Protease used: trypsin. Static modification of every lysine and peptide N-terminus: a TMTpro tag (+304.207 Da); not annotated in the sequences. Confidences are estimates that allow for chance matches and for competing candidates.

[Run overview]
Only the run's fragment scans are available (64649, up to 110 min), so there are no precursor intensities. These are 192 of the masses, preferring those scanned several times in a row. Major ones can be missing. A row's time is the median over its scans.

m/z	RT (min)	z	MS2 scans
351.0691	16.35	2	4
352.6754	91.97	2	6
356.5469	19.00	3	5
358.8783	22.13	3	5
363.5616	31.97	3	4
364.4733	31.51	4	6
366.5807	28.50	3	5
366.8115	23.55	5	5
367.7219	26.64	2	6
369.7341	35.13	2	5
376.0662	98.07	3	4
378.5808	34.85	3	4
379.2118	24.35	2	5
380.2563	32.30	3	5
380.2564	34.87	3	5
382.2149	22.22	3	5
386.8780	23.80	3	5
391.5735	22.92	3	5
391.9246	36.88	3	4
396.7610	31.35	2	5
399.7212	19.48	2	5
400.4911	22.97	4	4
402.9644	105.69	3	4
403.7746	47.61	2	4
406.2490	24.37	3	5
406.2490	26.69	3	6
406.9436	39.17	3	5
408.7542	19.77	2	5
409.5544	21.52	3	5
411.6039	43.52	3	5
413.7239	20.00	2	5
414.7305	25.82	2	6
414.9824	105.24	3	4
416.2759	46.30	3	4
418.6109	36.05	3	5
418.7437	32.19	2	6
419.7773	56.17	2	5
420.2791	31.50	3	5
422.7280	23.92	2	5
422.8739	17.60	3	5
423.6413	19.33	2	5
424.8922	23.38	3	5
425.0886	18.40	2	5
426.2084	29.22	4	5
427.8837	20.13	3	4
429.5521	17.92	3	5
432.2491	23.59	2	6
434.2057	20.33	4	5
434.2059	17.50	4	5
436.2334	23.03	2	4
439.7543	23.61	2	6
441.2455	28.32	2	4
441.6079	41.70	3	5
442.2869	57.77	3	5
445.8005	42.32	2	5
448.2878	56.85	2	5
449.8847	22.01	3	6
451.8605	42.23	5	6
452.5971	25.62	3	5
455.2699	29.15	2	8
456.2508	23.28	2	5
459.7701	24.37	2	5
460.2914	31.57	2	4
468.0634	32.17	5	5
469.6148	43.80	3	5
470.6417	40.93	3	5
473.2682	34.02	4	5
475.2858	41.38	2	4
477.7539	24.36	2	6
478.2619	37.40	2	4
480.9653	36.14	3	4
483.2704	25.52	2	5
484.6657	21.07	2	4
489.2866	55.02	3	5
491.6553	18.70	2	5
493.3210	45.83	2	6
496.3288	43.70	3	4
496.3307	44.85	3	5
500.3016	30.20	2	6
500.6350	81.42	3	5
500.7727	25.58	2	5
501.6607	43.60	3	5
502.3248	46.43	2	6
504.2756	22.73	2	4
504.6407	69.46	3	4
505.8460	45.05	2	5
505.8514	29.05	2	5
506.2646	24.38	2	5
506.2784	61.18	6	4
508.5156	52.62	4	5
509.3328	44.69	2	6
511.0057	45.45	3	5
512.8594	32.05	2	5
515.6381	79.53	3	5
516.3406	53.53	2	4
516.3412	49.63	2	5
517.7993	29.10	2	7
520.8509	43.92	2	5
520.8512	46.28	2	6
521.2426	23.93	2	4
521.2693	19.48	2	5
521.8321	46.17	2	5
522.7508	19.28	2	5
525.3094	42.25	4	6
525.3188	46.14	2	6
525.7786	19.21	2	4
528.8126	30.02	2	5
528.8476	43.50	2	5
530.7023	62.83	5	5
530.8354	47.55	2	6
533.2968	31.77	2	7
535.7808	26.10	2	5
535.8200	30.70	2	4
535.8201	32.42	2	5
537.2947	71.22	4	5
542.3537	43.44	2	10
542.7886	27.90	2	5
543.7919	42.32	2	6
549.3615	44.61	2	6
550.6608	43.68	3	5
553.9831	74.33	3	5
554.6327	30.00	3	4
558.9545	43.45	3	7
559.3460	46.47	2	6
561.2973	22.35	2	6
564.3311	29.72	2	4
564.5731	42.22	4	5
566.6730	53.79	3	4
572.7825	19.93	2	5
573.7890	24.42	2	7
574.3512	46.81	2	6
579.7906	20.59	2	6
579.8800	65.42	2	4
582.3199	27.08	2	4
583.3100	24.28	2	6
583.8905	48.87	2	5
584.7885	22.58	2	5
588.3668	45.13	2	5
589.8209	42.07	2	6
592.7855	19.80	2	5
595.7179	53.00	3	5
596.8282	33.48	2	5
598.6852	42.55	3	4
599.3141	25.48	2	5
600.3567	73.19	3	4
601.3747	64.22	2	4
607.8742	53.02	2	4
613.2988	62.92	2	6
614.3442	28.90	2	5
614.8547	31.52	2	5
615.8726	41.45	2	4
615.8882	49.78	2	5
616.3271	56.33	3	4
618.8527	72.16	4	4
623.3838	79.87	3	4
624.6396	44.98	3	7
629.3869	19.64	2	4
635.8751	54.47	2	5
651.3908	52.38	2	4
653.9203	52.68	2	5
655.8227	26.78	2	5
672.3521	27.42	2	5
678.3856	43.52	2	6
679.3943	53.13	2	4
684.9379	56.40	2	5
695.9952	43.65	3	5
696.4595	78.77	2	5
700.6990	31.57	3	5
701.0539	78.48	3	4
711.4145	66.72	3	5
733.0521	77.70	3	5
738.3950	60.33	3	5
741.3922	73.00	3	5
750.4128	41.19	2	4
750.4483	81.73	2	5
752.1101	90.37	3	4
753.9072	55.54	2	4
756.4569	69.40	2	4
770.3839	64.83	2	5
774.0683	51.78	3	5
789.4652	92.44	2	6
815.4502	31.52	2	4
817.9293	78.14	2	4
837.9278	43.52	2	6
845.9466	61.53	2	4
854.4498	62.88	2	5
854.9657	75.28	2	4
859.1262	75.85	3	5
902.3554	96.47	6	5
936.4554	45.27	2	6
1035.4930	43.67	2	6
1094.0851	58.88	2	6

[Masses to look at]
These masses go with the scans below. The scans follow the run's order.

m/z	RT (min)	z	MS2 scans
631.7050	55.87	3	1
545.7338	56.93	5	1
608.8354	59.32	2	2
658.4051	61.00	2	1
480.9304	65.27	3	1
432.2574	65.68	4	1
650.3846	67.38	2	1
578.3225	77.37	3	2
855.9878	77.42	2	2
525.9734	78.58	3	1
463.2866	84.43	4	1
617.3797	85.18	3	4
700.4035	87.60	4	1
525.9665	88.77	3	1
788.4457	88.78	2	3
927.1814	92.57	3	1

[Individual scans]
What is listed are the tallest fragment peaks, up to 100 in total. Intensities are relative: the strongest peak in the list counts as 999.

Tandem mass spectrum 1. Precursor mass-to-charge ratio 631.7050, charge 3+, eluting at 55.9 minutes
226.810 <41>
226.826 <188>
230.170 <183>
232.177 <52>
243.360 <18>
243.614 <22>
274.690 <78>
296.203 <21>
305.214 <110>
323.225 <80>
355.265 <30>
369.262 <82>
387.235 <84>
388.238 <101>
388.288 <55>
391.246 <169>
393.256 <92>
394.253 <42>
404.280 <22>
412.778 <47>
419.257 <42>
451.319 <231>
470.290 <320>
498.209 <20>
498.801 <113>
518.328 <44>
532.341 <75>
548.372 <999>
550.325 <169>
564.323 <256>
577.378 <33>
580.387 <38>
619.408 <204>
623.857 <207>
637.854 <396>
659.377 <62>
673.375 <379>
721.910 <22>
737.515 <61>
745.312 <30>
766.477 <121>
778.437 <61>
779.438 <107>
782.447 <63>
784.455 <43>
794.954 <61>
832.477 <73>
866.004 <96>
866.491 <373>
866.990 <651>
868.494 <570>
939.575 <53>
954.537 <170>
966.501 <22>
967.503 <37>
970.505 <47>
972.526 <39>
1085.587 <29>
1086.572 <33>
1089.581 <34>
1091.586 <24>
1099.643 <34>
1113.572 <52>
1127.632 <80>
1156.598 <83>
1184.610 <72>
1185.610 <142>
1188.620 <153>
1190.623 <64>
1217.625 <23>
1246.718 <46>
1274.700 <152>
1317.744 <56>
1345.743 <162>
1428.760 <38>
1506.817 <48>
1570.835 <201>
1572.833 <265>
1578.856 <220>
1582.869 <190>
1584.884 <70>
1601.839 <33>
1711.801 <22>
Match: KSDGMFAPK 0.99
Fragment annotation: y1 at 451.32 | y2 at 548.37 | y2 2+ at 274.69 | y3 at 619.41 | y4 at 766.48 | y6 at 954.54 | y8 at 1156.60 | b1 at 737.52 | b1 2+ at 369.26 | b2 2+ at 412.78 | b3 at 939.58 | b3 2+ at 470.29 | b4 2+ at 498.80 | b5 at 1127.63 | b5 2+ at 564.32 | b6 at 1274.70 | b6 2+ at 637.85 | b7 at 1345.74 | b7 2+ at 673.38 | a5 at 1099.64 | a7 at 1317.74 | cleaved tag at 305.21

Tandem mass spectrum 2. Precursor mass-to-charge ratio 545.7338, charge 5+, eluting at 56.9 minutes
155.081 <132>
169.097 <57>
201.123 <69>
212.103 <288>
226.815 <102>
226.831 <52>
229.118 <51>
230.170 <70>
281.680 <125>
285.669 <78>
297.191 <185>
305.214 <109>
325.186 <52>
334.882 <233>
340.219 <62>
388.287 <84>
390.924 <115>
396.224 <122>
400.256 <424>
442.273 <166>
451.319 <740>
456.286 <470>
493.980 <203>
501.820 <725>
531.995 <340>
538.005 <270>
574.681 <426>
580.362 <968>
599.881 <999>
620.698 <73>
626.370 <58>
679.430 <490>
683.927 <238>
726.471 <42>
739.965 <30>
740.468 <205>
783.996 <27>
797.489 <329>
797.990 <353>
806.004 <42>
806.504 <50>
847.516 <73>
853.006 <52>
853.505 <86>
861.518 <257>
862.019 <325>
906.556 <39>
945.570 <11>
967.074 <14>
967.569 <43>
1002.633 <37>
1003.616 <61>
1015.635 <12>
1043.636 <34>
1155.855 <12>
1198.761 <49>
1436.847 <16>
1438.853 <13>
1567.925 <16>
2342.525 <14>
Match: HQKPVPALNQPGGIVEK 0.99
Fragment annotation: y1 at 451.32 | y2 at 580.36 | y3 at 679.43 | y3 2+ at 340.22 | y6 at 906.56 | y7 at 1003.62 | b1 at 442.27 | b2 2+ at 285.67 | b3 at 1002.63 | b3 2+ at 501.82 | b3 3+ at 334.88 | b5 at 1198.76 | b5 2+ at 599.88 | b5 3+ at 400.26 | b7 2+ at 683.93 | b7 3+ at 456.29 | b8 2+ at 740.47 | b8 3+ at 493.98 | b9 2+ at 797.49 | b9 3+ at 532.00 | b10 2+ at 861.52 | b10 3+ at 574.68 | b13 2+ at 967.07 | y2-H2O 2+ at 281.68 | b10-NH3 2+ at 853.01 | int(PG) at 155.08 | int(PA) at 169.10 | int(VE-CO) at 201.12 | int(PGG) at 212.10 | int(VE) at 229.12 | int(PGGI) at 325.19 | int(PALN) at 396.22 | cleaved tag at 305.21 | b9 2+ isotope at 797.99 | b10-NH3 2+ isotope at 853.51 | b10 2+ isotope at 862.02

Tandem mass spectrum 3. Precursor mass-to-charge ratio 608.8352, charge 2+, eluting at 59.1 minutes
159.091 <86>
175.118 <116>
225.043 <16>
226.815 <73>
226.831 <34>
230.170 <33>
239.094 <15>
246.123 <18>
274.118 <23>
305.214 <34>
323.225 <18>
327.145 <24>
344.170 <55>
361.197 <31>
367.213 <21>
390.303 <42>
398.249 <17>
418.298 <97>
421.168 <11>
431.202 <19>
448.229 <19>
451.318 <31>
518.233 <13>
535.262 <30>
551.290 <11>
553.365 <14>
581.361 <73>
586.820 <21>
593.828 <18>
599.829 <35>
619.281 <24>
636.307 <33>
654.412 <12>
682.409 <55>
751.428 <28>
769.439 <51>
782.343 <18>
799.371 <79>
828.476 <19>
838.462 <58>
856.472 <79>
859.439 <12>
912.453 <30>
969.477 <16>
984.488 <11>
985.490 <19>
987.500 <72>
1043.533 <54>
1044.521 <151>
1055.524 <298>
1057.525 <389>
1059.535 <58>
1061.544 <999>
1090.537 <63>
Match: LYTSSWR 0.99
Fragment annotation: y1 at 175.12 | y2 at 361.20 | y3 at 448.23 | y4 at 535.26 | y5 at 636.31 | y6 at 799.37 | b1 at 418.30 | b2 at 581.36 | b3 at 682.41 | b4 at 769.44 | b5 at 856.47 | y2-NH3 at 344.17 | y3-NH3 at 431.20 | y4-NH3 at 518.23 | y5-NH3 at 619.28 | y6-NH3 at 782.34 | b4-H2O at 751.43 | b5-H2O at 838.46 | a1 at 390.30 | a2 at 553.37 | a3 at 654.41 | a5 at 828.48 | prec-H2O 2+ at 599.83 | W immonium at 159.09 | cleaved tag at 305.21

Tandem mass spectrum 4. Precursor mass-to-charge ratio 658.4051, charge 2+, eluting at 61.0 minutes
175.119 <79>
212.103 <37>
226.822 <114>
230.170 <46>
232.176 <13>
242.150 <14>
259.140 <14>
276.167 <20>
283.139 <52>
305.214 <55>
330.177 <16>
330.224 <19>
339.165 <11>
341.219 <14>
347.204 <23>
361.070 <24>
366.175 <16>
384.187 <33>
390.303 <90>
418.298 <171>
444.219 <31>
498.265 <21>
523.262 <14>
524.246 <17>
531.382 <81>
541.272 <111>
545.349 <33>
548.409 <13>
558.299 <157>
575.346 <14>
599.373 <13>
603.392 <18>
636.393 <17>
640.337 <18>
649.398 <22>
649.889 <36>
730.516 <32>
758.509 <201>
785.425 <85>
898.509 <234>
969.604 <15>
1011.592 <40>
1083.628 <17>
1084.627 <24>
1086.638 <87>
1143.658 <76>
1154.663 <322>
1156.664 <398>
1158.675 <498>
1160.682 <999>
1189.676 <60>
Match: ILQVPNATR 0.99
Fragment annotation: y1 at 175.12 | y2 at 276.17 | y3 at 347.20 | y5 at 558.30 | y7 at 785.43 | y8 at 898.51 | b1 at 418.30 | b2 at 531.38 | b4 at 758.51 | b6 at 969.60 | y2-NH3 at 259.14 | y3-NH3 at 330.18 | y4-NH3 at 444.22 | y5-NH3 at 541.27 | y6-NH3 at 640.34 | a1 at 390.30 | a4 at 730.52 | prec-H2O 2+ at 649.40 | prec-NH3 2+ at 649.89 | int(PNA) at 283.14 | int(LQV) at 341.22 | int(PNAT) at 384.19 | cleaved tag at 305.21

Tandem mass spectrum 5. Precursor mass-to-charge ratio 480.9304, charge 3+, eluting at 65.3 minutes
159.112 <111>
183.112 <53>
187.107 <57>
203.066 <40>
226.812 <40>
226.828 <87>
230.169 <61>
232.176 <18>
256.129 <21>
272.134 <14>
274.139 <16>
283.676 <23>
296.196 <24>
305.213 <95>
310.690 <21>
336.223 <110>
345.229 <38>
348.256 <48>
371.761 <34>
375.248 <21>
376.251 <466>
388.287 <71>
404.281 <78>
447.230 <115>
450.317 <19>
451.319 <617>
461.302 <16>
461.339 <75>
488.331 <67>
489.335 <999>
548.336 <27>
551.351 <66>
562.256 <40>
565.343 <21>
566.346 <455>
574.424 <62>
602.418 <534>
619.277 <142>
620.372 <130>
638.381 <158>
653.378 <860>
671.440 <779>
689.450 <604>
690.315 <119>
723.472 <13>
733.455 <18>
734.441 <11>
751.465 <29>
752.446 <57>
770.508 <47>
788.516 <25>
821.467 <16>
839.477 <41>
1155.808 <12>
Match: VFSLAGDASNR 0.90
Fragment annotation: y4 at 447.23 | y5 at 562.26 | y6 at 619.28 | y7 at 690.32 | b1 at 404.28 | b2 at 551.35 | b3 at 638.38 | b4 at 751.47 | y2-NH3 at 272.13 | b3-H2O at 620.37 | b4-H2O at 733.46 | a4 at 723.47 | cleaved tag at 305.21
Apparently also in the isolation window: ALLSVSDK/3 at m/z 480.97, with y1 at 451.32 | b2 at 489.34 | y2 at 566.35 | b3 at 602.42 | y3 at 653.38 | b4 at 689.45 | y4 at 752.45 | b5 at 788.52 | y5 at 839.48

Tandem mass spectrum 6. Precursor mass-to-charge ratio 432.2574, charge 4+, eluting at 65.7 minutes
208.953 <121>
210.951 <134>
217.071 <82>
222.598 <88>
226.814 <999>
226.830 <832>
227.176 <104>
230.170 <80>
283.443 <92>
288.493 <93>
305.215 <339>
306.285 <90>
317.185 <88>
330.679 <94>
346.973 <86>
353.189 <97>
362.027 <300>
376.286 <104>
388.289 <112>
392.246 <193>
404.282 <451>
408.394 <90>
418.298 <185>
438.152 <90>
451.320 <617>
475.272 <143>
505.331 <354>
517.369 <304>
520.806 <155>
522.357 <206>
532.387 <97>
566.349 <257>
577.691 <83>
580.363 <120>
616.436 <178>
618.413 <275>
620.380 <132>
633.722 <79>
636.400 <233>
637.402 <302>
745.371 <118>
Match: no reliable match

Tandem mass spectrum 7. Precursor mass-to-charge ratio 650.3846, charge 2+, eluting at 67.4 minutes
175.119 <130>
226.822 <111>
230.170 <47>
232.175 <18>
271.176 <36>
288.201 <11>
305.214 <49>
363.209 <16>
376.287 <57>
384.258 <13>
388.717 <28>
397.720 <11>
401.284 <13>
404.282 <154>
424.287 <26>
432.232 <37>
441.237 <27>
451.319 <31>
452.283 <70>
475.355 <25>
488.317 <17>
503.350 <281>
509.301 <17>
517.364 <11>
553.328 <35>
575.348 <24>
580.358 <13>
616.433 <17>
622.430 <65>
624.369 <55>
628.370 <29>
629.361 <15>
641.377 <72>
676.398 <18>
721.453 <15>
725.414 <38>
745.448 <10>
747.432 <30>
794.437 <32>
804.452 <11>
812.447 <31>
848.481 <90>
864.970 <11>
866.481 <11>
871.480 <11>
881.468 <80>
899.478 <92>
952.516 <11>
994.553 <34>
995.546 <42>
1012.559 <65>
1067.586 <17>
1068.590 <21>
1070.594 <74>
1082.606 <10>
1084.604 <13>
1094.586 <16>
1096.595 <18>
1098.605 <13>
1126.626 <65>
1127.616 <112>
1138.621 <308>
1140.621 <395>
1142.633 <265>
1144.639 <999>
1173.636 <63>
Match: FTATSSLLR 0.99
Fragment annotation: y1 at 175.12 | y2 at 288.20 | y3 at 401.28 | y4 at 488.32 | y5 at 575.35 | y6 at 676.40 | y7 at 747.43 | y8 at 848.48 | b1 at 452.28 | b2 at 553.33 | b3 at 624.37 | b4 at 725.41 | b5 at 812.45 | b6 at 899.48 | b7 at 1012.56 | y2-NH3 at 271.18 | y3-NH3 at 384.26 | b5-H2O at 794.44 | b6-H2O at 881.47 | b7-H2O at 994.55 | a1 at 424.29 | a6 at 871.48 | prec-H2O 2+ at 641.38 | cleaved tag at 305.21

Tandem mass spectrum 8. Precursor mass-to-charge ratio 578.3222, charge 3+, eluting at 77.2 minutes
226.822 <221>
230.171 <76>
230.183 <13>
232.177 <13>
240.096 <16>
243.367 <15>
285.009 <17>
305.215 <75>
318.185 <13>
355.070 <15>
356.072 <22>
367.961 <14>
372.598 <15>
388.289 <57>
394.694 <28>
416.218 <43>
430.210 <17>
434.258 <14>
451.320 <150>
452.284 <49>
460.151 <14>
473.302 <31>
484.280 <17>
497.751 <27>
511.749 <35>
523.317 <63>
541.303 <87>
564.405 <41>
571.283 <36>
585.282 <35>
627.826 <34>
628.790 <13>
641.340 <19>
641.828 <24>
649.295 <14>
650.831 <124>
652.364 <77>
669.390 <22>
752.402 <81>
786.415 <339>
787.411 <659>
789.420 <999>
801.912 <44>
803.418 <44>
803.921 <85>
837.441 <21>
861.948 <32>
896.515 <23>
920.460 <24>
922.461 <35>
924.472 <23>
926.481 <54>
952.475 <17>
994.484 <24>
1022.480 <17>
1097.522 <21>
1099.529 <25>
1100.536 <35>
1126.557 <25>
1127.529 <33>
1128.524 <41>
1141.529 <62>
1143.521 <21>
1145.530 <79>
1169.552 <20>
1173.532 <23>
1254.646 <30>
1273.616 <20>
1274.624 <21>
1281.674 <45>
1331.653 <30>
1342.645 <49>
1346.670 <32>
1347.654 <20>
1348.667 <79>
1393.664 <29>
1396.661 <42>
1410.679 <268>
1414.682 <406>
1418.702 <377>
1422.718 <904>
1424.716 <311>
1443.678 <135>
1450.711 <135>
Match: no reliable match

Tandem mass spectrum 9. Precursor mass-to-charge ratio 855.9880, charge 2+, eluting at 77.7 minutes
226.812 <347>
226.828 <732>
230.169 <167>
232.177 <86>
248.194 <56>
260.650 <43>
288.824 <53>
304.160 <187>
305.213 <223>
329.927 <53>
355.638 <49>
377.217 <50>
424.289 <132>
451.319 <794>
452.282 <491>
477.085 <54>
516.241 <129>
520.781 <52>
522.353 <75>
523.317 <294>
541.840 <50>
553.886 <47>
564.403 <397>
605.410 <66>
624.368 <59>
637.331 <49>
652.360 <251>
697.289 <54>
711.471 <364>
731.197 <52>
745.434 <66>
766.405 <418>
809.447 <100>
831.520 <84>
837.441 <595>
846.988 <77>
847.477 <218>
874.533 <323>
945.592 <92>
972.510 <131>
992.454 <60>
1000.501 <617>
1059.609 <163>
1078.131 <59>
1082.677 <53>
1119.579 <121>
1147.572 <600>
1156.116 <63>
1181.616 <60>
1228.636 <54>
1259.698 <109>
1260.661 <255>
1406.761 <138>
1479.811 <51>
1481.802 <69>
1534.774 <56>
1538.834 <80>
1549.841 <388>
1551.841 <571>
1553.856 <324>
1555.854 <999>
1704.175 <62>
Match: FAENAYFIK 0.99
Fragment annotation: y1 at 451.32 | y2 at 564.40 | y3 at 711.47 | y4 at 874.53 | y6 at 1059.61 | y8 at 1259.70 | b1 at 452.28 | b2 at 523.32 | b3 at 652.36 | b4 at 766.41 | b5 at 837.44 | b6 at 1000.50 | b7 at 1147.57 | b8 at 1260.66 | a1 at 424.29 | a3 at 624.37 | a5 at 809.45 | a6 at 972.51 | a7 at 1119.58 | prec-H2O 2+ at 846.99 | prec-NH3 2+ at 847.48 | cleaved tag at 305.21

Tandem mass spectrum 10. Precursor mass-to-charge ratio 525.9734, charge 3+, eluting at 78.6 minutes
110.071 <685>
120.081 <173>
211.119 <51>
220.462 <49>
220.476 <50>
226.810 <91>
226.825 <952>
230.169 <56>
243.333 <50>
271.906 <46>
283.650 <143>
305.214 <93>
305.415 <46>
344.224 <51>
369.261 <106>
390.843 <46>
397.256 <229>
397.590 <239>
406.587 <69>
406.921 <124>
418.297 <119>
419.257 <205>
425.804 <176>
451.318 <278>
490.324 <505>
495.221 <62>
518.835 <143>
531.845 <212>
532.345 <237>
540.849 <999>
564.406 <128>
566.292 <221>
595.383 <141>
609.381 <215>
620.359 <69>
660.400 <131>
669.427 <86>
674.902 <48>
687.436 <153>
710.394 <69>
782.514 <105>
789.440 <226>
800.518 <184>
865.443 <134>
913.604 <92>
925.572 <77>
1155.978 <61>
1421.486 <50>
Match: NM[Oxidation]LADFLK 0.90
Fragment annotation: y1 at 451.32 | y2 at 564.41 | b1 at 419.26 | b2 at 566.29 | b5 at 865.44 | F immonium at 120.08 | cleaved tag at 305.21

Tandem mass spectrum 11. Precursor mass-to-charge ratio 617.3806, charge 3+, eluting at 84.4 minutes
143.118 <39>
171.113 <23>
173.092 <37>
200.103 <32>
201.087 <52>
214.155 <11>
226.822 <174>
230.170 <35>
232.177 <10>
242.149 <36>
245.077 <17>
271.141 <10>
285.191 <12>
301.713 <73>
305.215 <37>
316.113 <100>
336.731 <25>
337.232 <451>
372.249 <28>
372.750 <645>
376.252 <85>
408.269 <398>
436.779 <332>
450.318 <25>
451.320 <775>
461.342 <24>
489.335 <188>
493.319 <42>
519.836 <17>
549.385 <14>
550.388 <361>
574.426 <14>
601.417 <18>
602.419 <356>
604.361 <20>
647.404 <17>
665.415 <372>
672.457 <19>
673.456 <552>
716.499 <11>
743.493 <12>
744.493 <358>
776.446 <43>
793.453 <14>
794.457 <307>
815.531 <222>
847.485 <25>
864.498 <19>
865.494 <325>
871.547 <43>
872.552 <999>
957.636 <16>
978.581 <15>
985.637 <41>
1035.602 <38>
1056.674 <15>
Match: AILAAAGIAEDVK 0.99
Fragment annotation: y1 at 451.32 | y2 at 550.39 | y3 at 665.42 | y4 at 794.46 | y5 at 865.49 | y6 at 978.58 | y7 at 1035.60 | b1 at 376.25 | b2 at 489.34 | b3 at 602.42 | b4 at 673.46 | b5 at 744.49 | b6 at 815.53 | b7 at 872.55 | b8 at 985.64 | b9 at 1056.67 | y3-H2O at 647.40 | y4-H2O at 776.45 | y5-H2O at 847.49 | a2 at 461.34 | a3 at 574.43 | a5 at 716.50 | a8 at 957.64 | int(GI-CO) at 143.12 | int(GI) at 171.11 | int(AE-CO) at 173.09 | int(AAG) at 200.10 | int(AE) at 201.09 | int(AGI) at 242.15 | int(ED) at 245.08 | int(AAAG) at 271.14 | int(AED) at 316.11 | cleaved tag at 305.22

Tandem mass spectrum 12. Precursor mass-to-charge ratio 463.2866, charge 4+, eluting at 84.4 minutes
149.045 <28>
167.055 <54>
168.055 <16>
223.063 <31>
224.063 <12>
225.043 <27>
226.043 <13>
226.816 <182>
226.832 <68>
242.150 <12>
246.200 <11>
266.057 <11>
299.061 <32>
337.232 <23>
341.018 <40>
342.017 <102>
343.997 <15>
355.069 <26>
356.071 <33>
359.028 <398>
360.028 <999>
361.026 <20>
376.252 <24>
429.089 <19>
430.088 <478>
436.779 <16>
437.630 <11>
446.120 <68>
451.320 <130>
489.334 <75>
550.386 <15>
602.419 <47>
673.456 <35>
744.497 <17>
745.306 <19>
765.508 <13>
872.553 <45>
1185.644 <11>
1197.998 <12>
The same neutral mass as scan 11, in a different charge state and at about the same time. The peaks in common include scan 11's b1, b2, b3, b4, b5, b7, y1 and y2.
Match: AILAAAGIAEDVK 0.90
Fragment annotation: y1 at 451.32 | y2 at 550.39 | b1 at 376.25 | b2 at 489.33 | b3 at 602.42 | b4 at 673.46 | b5 at 744.50 | b7 at 872.55

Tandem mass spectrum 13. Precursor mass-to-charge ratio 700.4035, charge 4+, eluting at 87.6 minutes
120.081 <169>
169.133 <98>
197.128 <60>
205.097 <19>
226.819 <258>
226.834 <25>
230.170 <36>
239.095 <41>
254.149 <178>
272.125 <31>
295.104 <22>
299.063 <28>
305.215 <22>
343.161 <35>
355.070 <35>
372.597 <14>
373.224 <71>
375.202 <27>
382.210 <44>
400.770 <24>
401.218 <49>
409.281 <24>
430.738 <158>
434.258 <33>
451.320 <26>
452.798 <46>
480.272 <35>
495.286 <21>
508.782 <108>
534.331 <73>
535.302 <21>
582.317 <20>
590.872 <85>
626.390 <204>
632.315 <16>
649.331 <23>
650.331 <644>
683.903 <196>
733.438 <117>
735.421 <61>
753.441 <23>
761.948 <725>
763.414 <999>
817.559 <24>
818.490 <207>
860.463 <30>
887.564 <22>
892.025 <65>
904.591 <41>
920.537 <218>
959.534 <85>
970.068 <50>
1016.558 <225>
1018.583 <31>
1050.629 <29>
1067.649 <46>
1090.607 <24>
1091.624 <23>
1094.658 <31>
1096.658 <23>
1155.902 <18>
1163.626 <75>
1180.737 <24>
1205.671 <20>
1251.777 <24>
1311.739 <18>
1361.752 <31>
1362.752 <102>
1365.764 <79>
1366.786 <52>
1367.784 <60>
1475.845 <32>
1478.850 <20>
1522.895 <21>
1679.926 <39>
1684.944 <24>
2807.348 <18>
Match: ETDLPVGFIGVDALYSPIRK 0.99
Fragment annotation: y1 at 451.32 | y4 at 817.56 | y4 2+ at 409.28 | y5 at 904.59 | y5 2+ at 452.80 | y6 at 1067.65 | y6 2+ at 534.33 | y7 at 1180.74 | y7 2+ at 590.87 | y8 at 1251.78 | y8 2+ at 626.39 | y9 2+ at 683.90 | y10 2+ at 733.44 | y11 at 1522.90 | y11 2+ at 761.95 | y12 2+ at 818.49 | y13 2+ at 892.03 | y14 2+ at 920.54 | y15 2+ at 970.07 | b1 at 434.26 | b2 at 535.30 | b3 at 650.33 | b4 at 763.41 | b5 at 860.46 | b6 at 959.53 | b7 at 1016.56 | b8 at 1163.63 | y4-NH3 2+ at 400.77 | y5-NH3 at 887.56 | y6-NH3 at 1050.63 | y11-NH3 2+ at 753.44 | b3-H2O at 632.32 | a4 at 735.42 | int(PV-CO) at 169.13 | int(PV) at 197.13 | int(GF) at 205.10 | int(PVG) at 254.15 | int(GVD) at 272.13 | int(GVDA) at 343.16 | int(GFIG) at 375.20 | int(PVGF) at 401.22 | F immonium at 120.08 | cleaved tag at 305.22

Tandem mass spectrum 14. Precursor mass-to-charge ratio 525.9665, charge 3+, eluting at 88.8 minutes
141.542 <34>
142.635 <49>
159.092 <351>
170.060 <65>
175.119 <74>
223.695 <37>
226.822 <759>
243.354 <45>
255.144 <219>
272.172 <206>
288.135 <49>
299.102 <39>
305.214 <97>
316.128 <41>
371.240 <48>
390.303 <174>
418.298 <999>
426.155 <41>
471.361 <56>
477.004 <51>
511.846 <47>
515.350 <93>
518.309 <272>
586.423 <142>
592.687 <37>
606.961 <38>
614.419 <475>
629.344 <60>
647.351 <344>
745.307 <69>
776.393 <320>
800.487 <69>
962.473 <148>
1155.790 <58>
Match: IPVWEEFVPR 0.99
Fragment annotation: y1 at 175.12 | y2 at 272.17 | y3 at 371.24 | y4 at 518.31 | y5 at 647.35 | y6 at 776.39 | y7 at 962.47 | b1 at 418.30 | b2 at 515.35 | b3 at 614.42 | y2-NH3 at 255.14 | y5-H2O at 629.34 | a1 at 390.30 | a3 at 586.42 | int(WE-CO) at 288.14 | int(WE) at 316.13 | W immonium at 159.09 | cleaved tag at 305.21

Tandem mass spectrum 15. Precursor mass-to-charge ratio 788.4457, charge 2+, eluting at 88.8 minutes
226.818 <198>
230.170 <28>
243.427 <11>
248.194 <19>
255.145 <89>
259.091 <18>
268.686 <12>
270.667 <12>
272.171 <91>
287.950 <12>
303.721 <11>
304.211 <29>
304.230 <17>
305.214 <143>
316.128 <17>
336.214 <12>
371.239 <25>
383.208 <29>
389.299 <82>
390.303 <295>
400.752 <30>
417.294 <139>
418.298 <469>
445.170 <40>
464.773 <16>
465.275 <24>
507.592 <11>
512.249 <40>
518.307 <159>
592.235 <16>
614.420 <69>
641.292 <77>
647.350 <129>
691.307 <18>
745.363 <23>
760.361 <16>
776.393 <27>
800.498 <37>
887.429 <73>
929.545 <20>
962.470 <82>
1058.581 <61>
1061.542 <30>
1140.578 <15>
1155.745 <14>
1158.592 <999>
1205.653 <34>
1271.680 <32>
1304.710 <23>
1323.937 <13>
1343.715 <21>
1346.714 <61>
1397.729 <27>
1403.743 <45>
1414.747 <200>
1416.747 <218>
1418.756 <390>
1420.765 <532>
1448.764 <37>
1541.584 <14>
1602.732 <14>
Same neutral mass as scan 14, in a different charge state and at about the same time. The peaks in common include that scan's b1, b3, y2, y3, y4, y5, y6 and y7.
Match: IPVWEEFVPR 0.99
Fragment annotation: y2 at 272.17 | y3 at 371.24 | y4 at 518.31 | y5 at 647.35 | y6 at 776.39 | y7 at 962.47 | y8 at 1061.54 | y9 at 1158.59 | b1 at 418.30 | b3 at 614.42 | b4 at 800.50 | b5 at 929.55 | b6 at 1058.58 | b7 at 1205.65 | b8 at 1304.71 | y2-NH3 at 255.15 | y9-H2O at 1140.58 | a1 at 390.30 | int(EE) at 259.09 | int(WE) at 316.13 | int(PVW) at 383.21 | int(WEE) at 445.17 | int(PVWE) at 512.25 | int(WEEF) at 592.24 | int(PVWEE) at 641.29 | cleaved tag at 305.21

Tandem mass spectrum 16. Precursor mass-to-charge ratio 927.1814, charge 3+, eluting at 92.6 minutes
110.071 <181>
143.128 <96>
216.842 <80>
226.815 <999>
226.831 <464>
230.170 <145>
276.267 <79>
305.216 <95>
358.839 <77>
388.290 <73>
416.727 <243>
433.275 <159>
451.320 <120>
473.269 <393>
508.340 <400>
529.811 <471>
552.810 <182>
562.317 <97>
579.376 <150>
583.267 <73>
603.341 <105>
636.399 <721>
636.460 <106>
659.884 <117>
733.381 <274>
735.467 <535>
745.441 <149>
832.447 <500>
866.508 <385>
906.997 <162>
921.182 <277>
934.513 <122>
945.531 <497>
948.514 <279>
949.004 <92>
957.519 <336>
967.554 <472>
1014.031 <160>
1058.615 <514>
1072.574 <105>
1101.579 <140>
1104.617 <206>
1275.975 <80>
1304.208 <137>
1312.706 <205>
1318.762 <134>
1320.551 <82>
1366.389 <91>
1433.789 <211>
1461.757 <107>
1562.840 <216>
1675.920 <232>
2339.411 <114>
Match: QEGNVILFIDELHTMVGAGK 0.99
Fragment annotation: y1 at 451.32 | y2 at 508.34 | y3 at 579.38 | y4 at 636.40 | y5 at 735.47 | y6 at 866.51 | y7 at 967.55 | y8 at 1104.62 | y8 2+ at 552.81 | y11 at 1461.76 | b1 at 433.28 | b2 at 562.32 | b4 at 733.38 | b5 at 832.45 | b6 at 945.53 | b7 at 1058.62 | b9 at 1318.76 | b10 at 1433.79 | b11 at 1562.84 | b12 at 1675.92 | b13 2+ at 907.00 | b14 2+ at 957.52 | b16 2+ at 1072.57 | b14-H2O 2+ at 948.51 | b14-NH3 2+ at 949.00 | b15-H2O 2+ at 1014.03 | prec-H2O 3+ at 921.18 | H immonium at 110.07 | cleaved tag at 305.22

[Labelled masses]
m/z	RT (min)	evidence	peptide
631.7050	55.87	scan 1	KSDGMFAPK
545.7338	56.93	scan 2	HQKPVPALNQPGGIVEK
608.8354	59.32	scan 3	LYTSSWR
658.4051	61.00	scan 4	ILQVPNATR
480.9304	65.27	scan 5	VFSLAGDASNR
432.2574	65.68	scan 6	unknown
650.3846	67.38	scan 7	FTATSSLLR
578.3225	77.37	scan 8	unknown
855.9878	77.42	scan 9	FAENAYFIK
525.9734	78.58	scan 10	NM[Oxidation]LADFLK
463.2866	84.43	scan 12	AILAAAGIAEDVK
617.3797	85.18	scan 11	AILAAAGIAEDVK
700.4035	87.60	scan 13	ETDLPVGFIGVDALYSPIRK
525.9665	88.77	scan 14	IPVWEEFVPR
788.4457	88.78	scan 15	IPVWEEFVPR
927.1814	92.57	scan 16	QEGNVILFIDELHTMVGAGK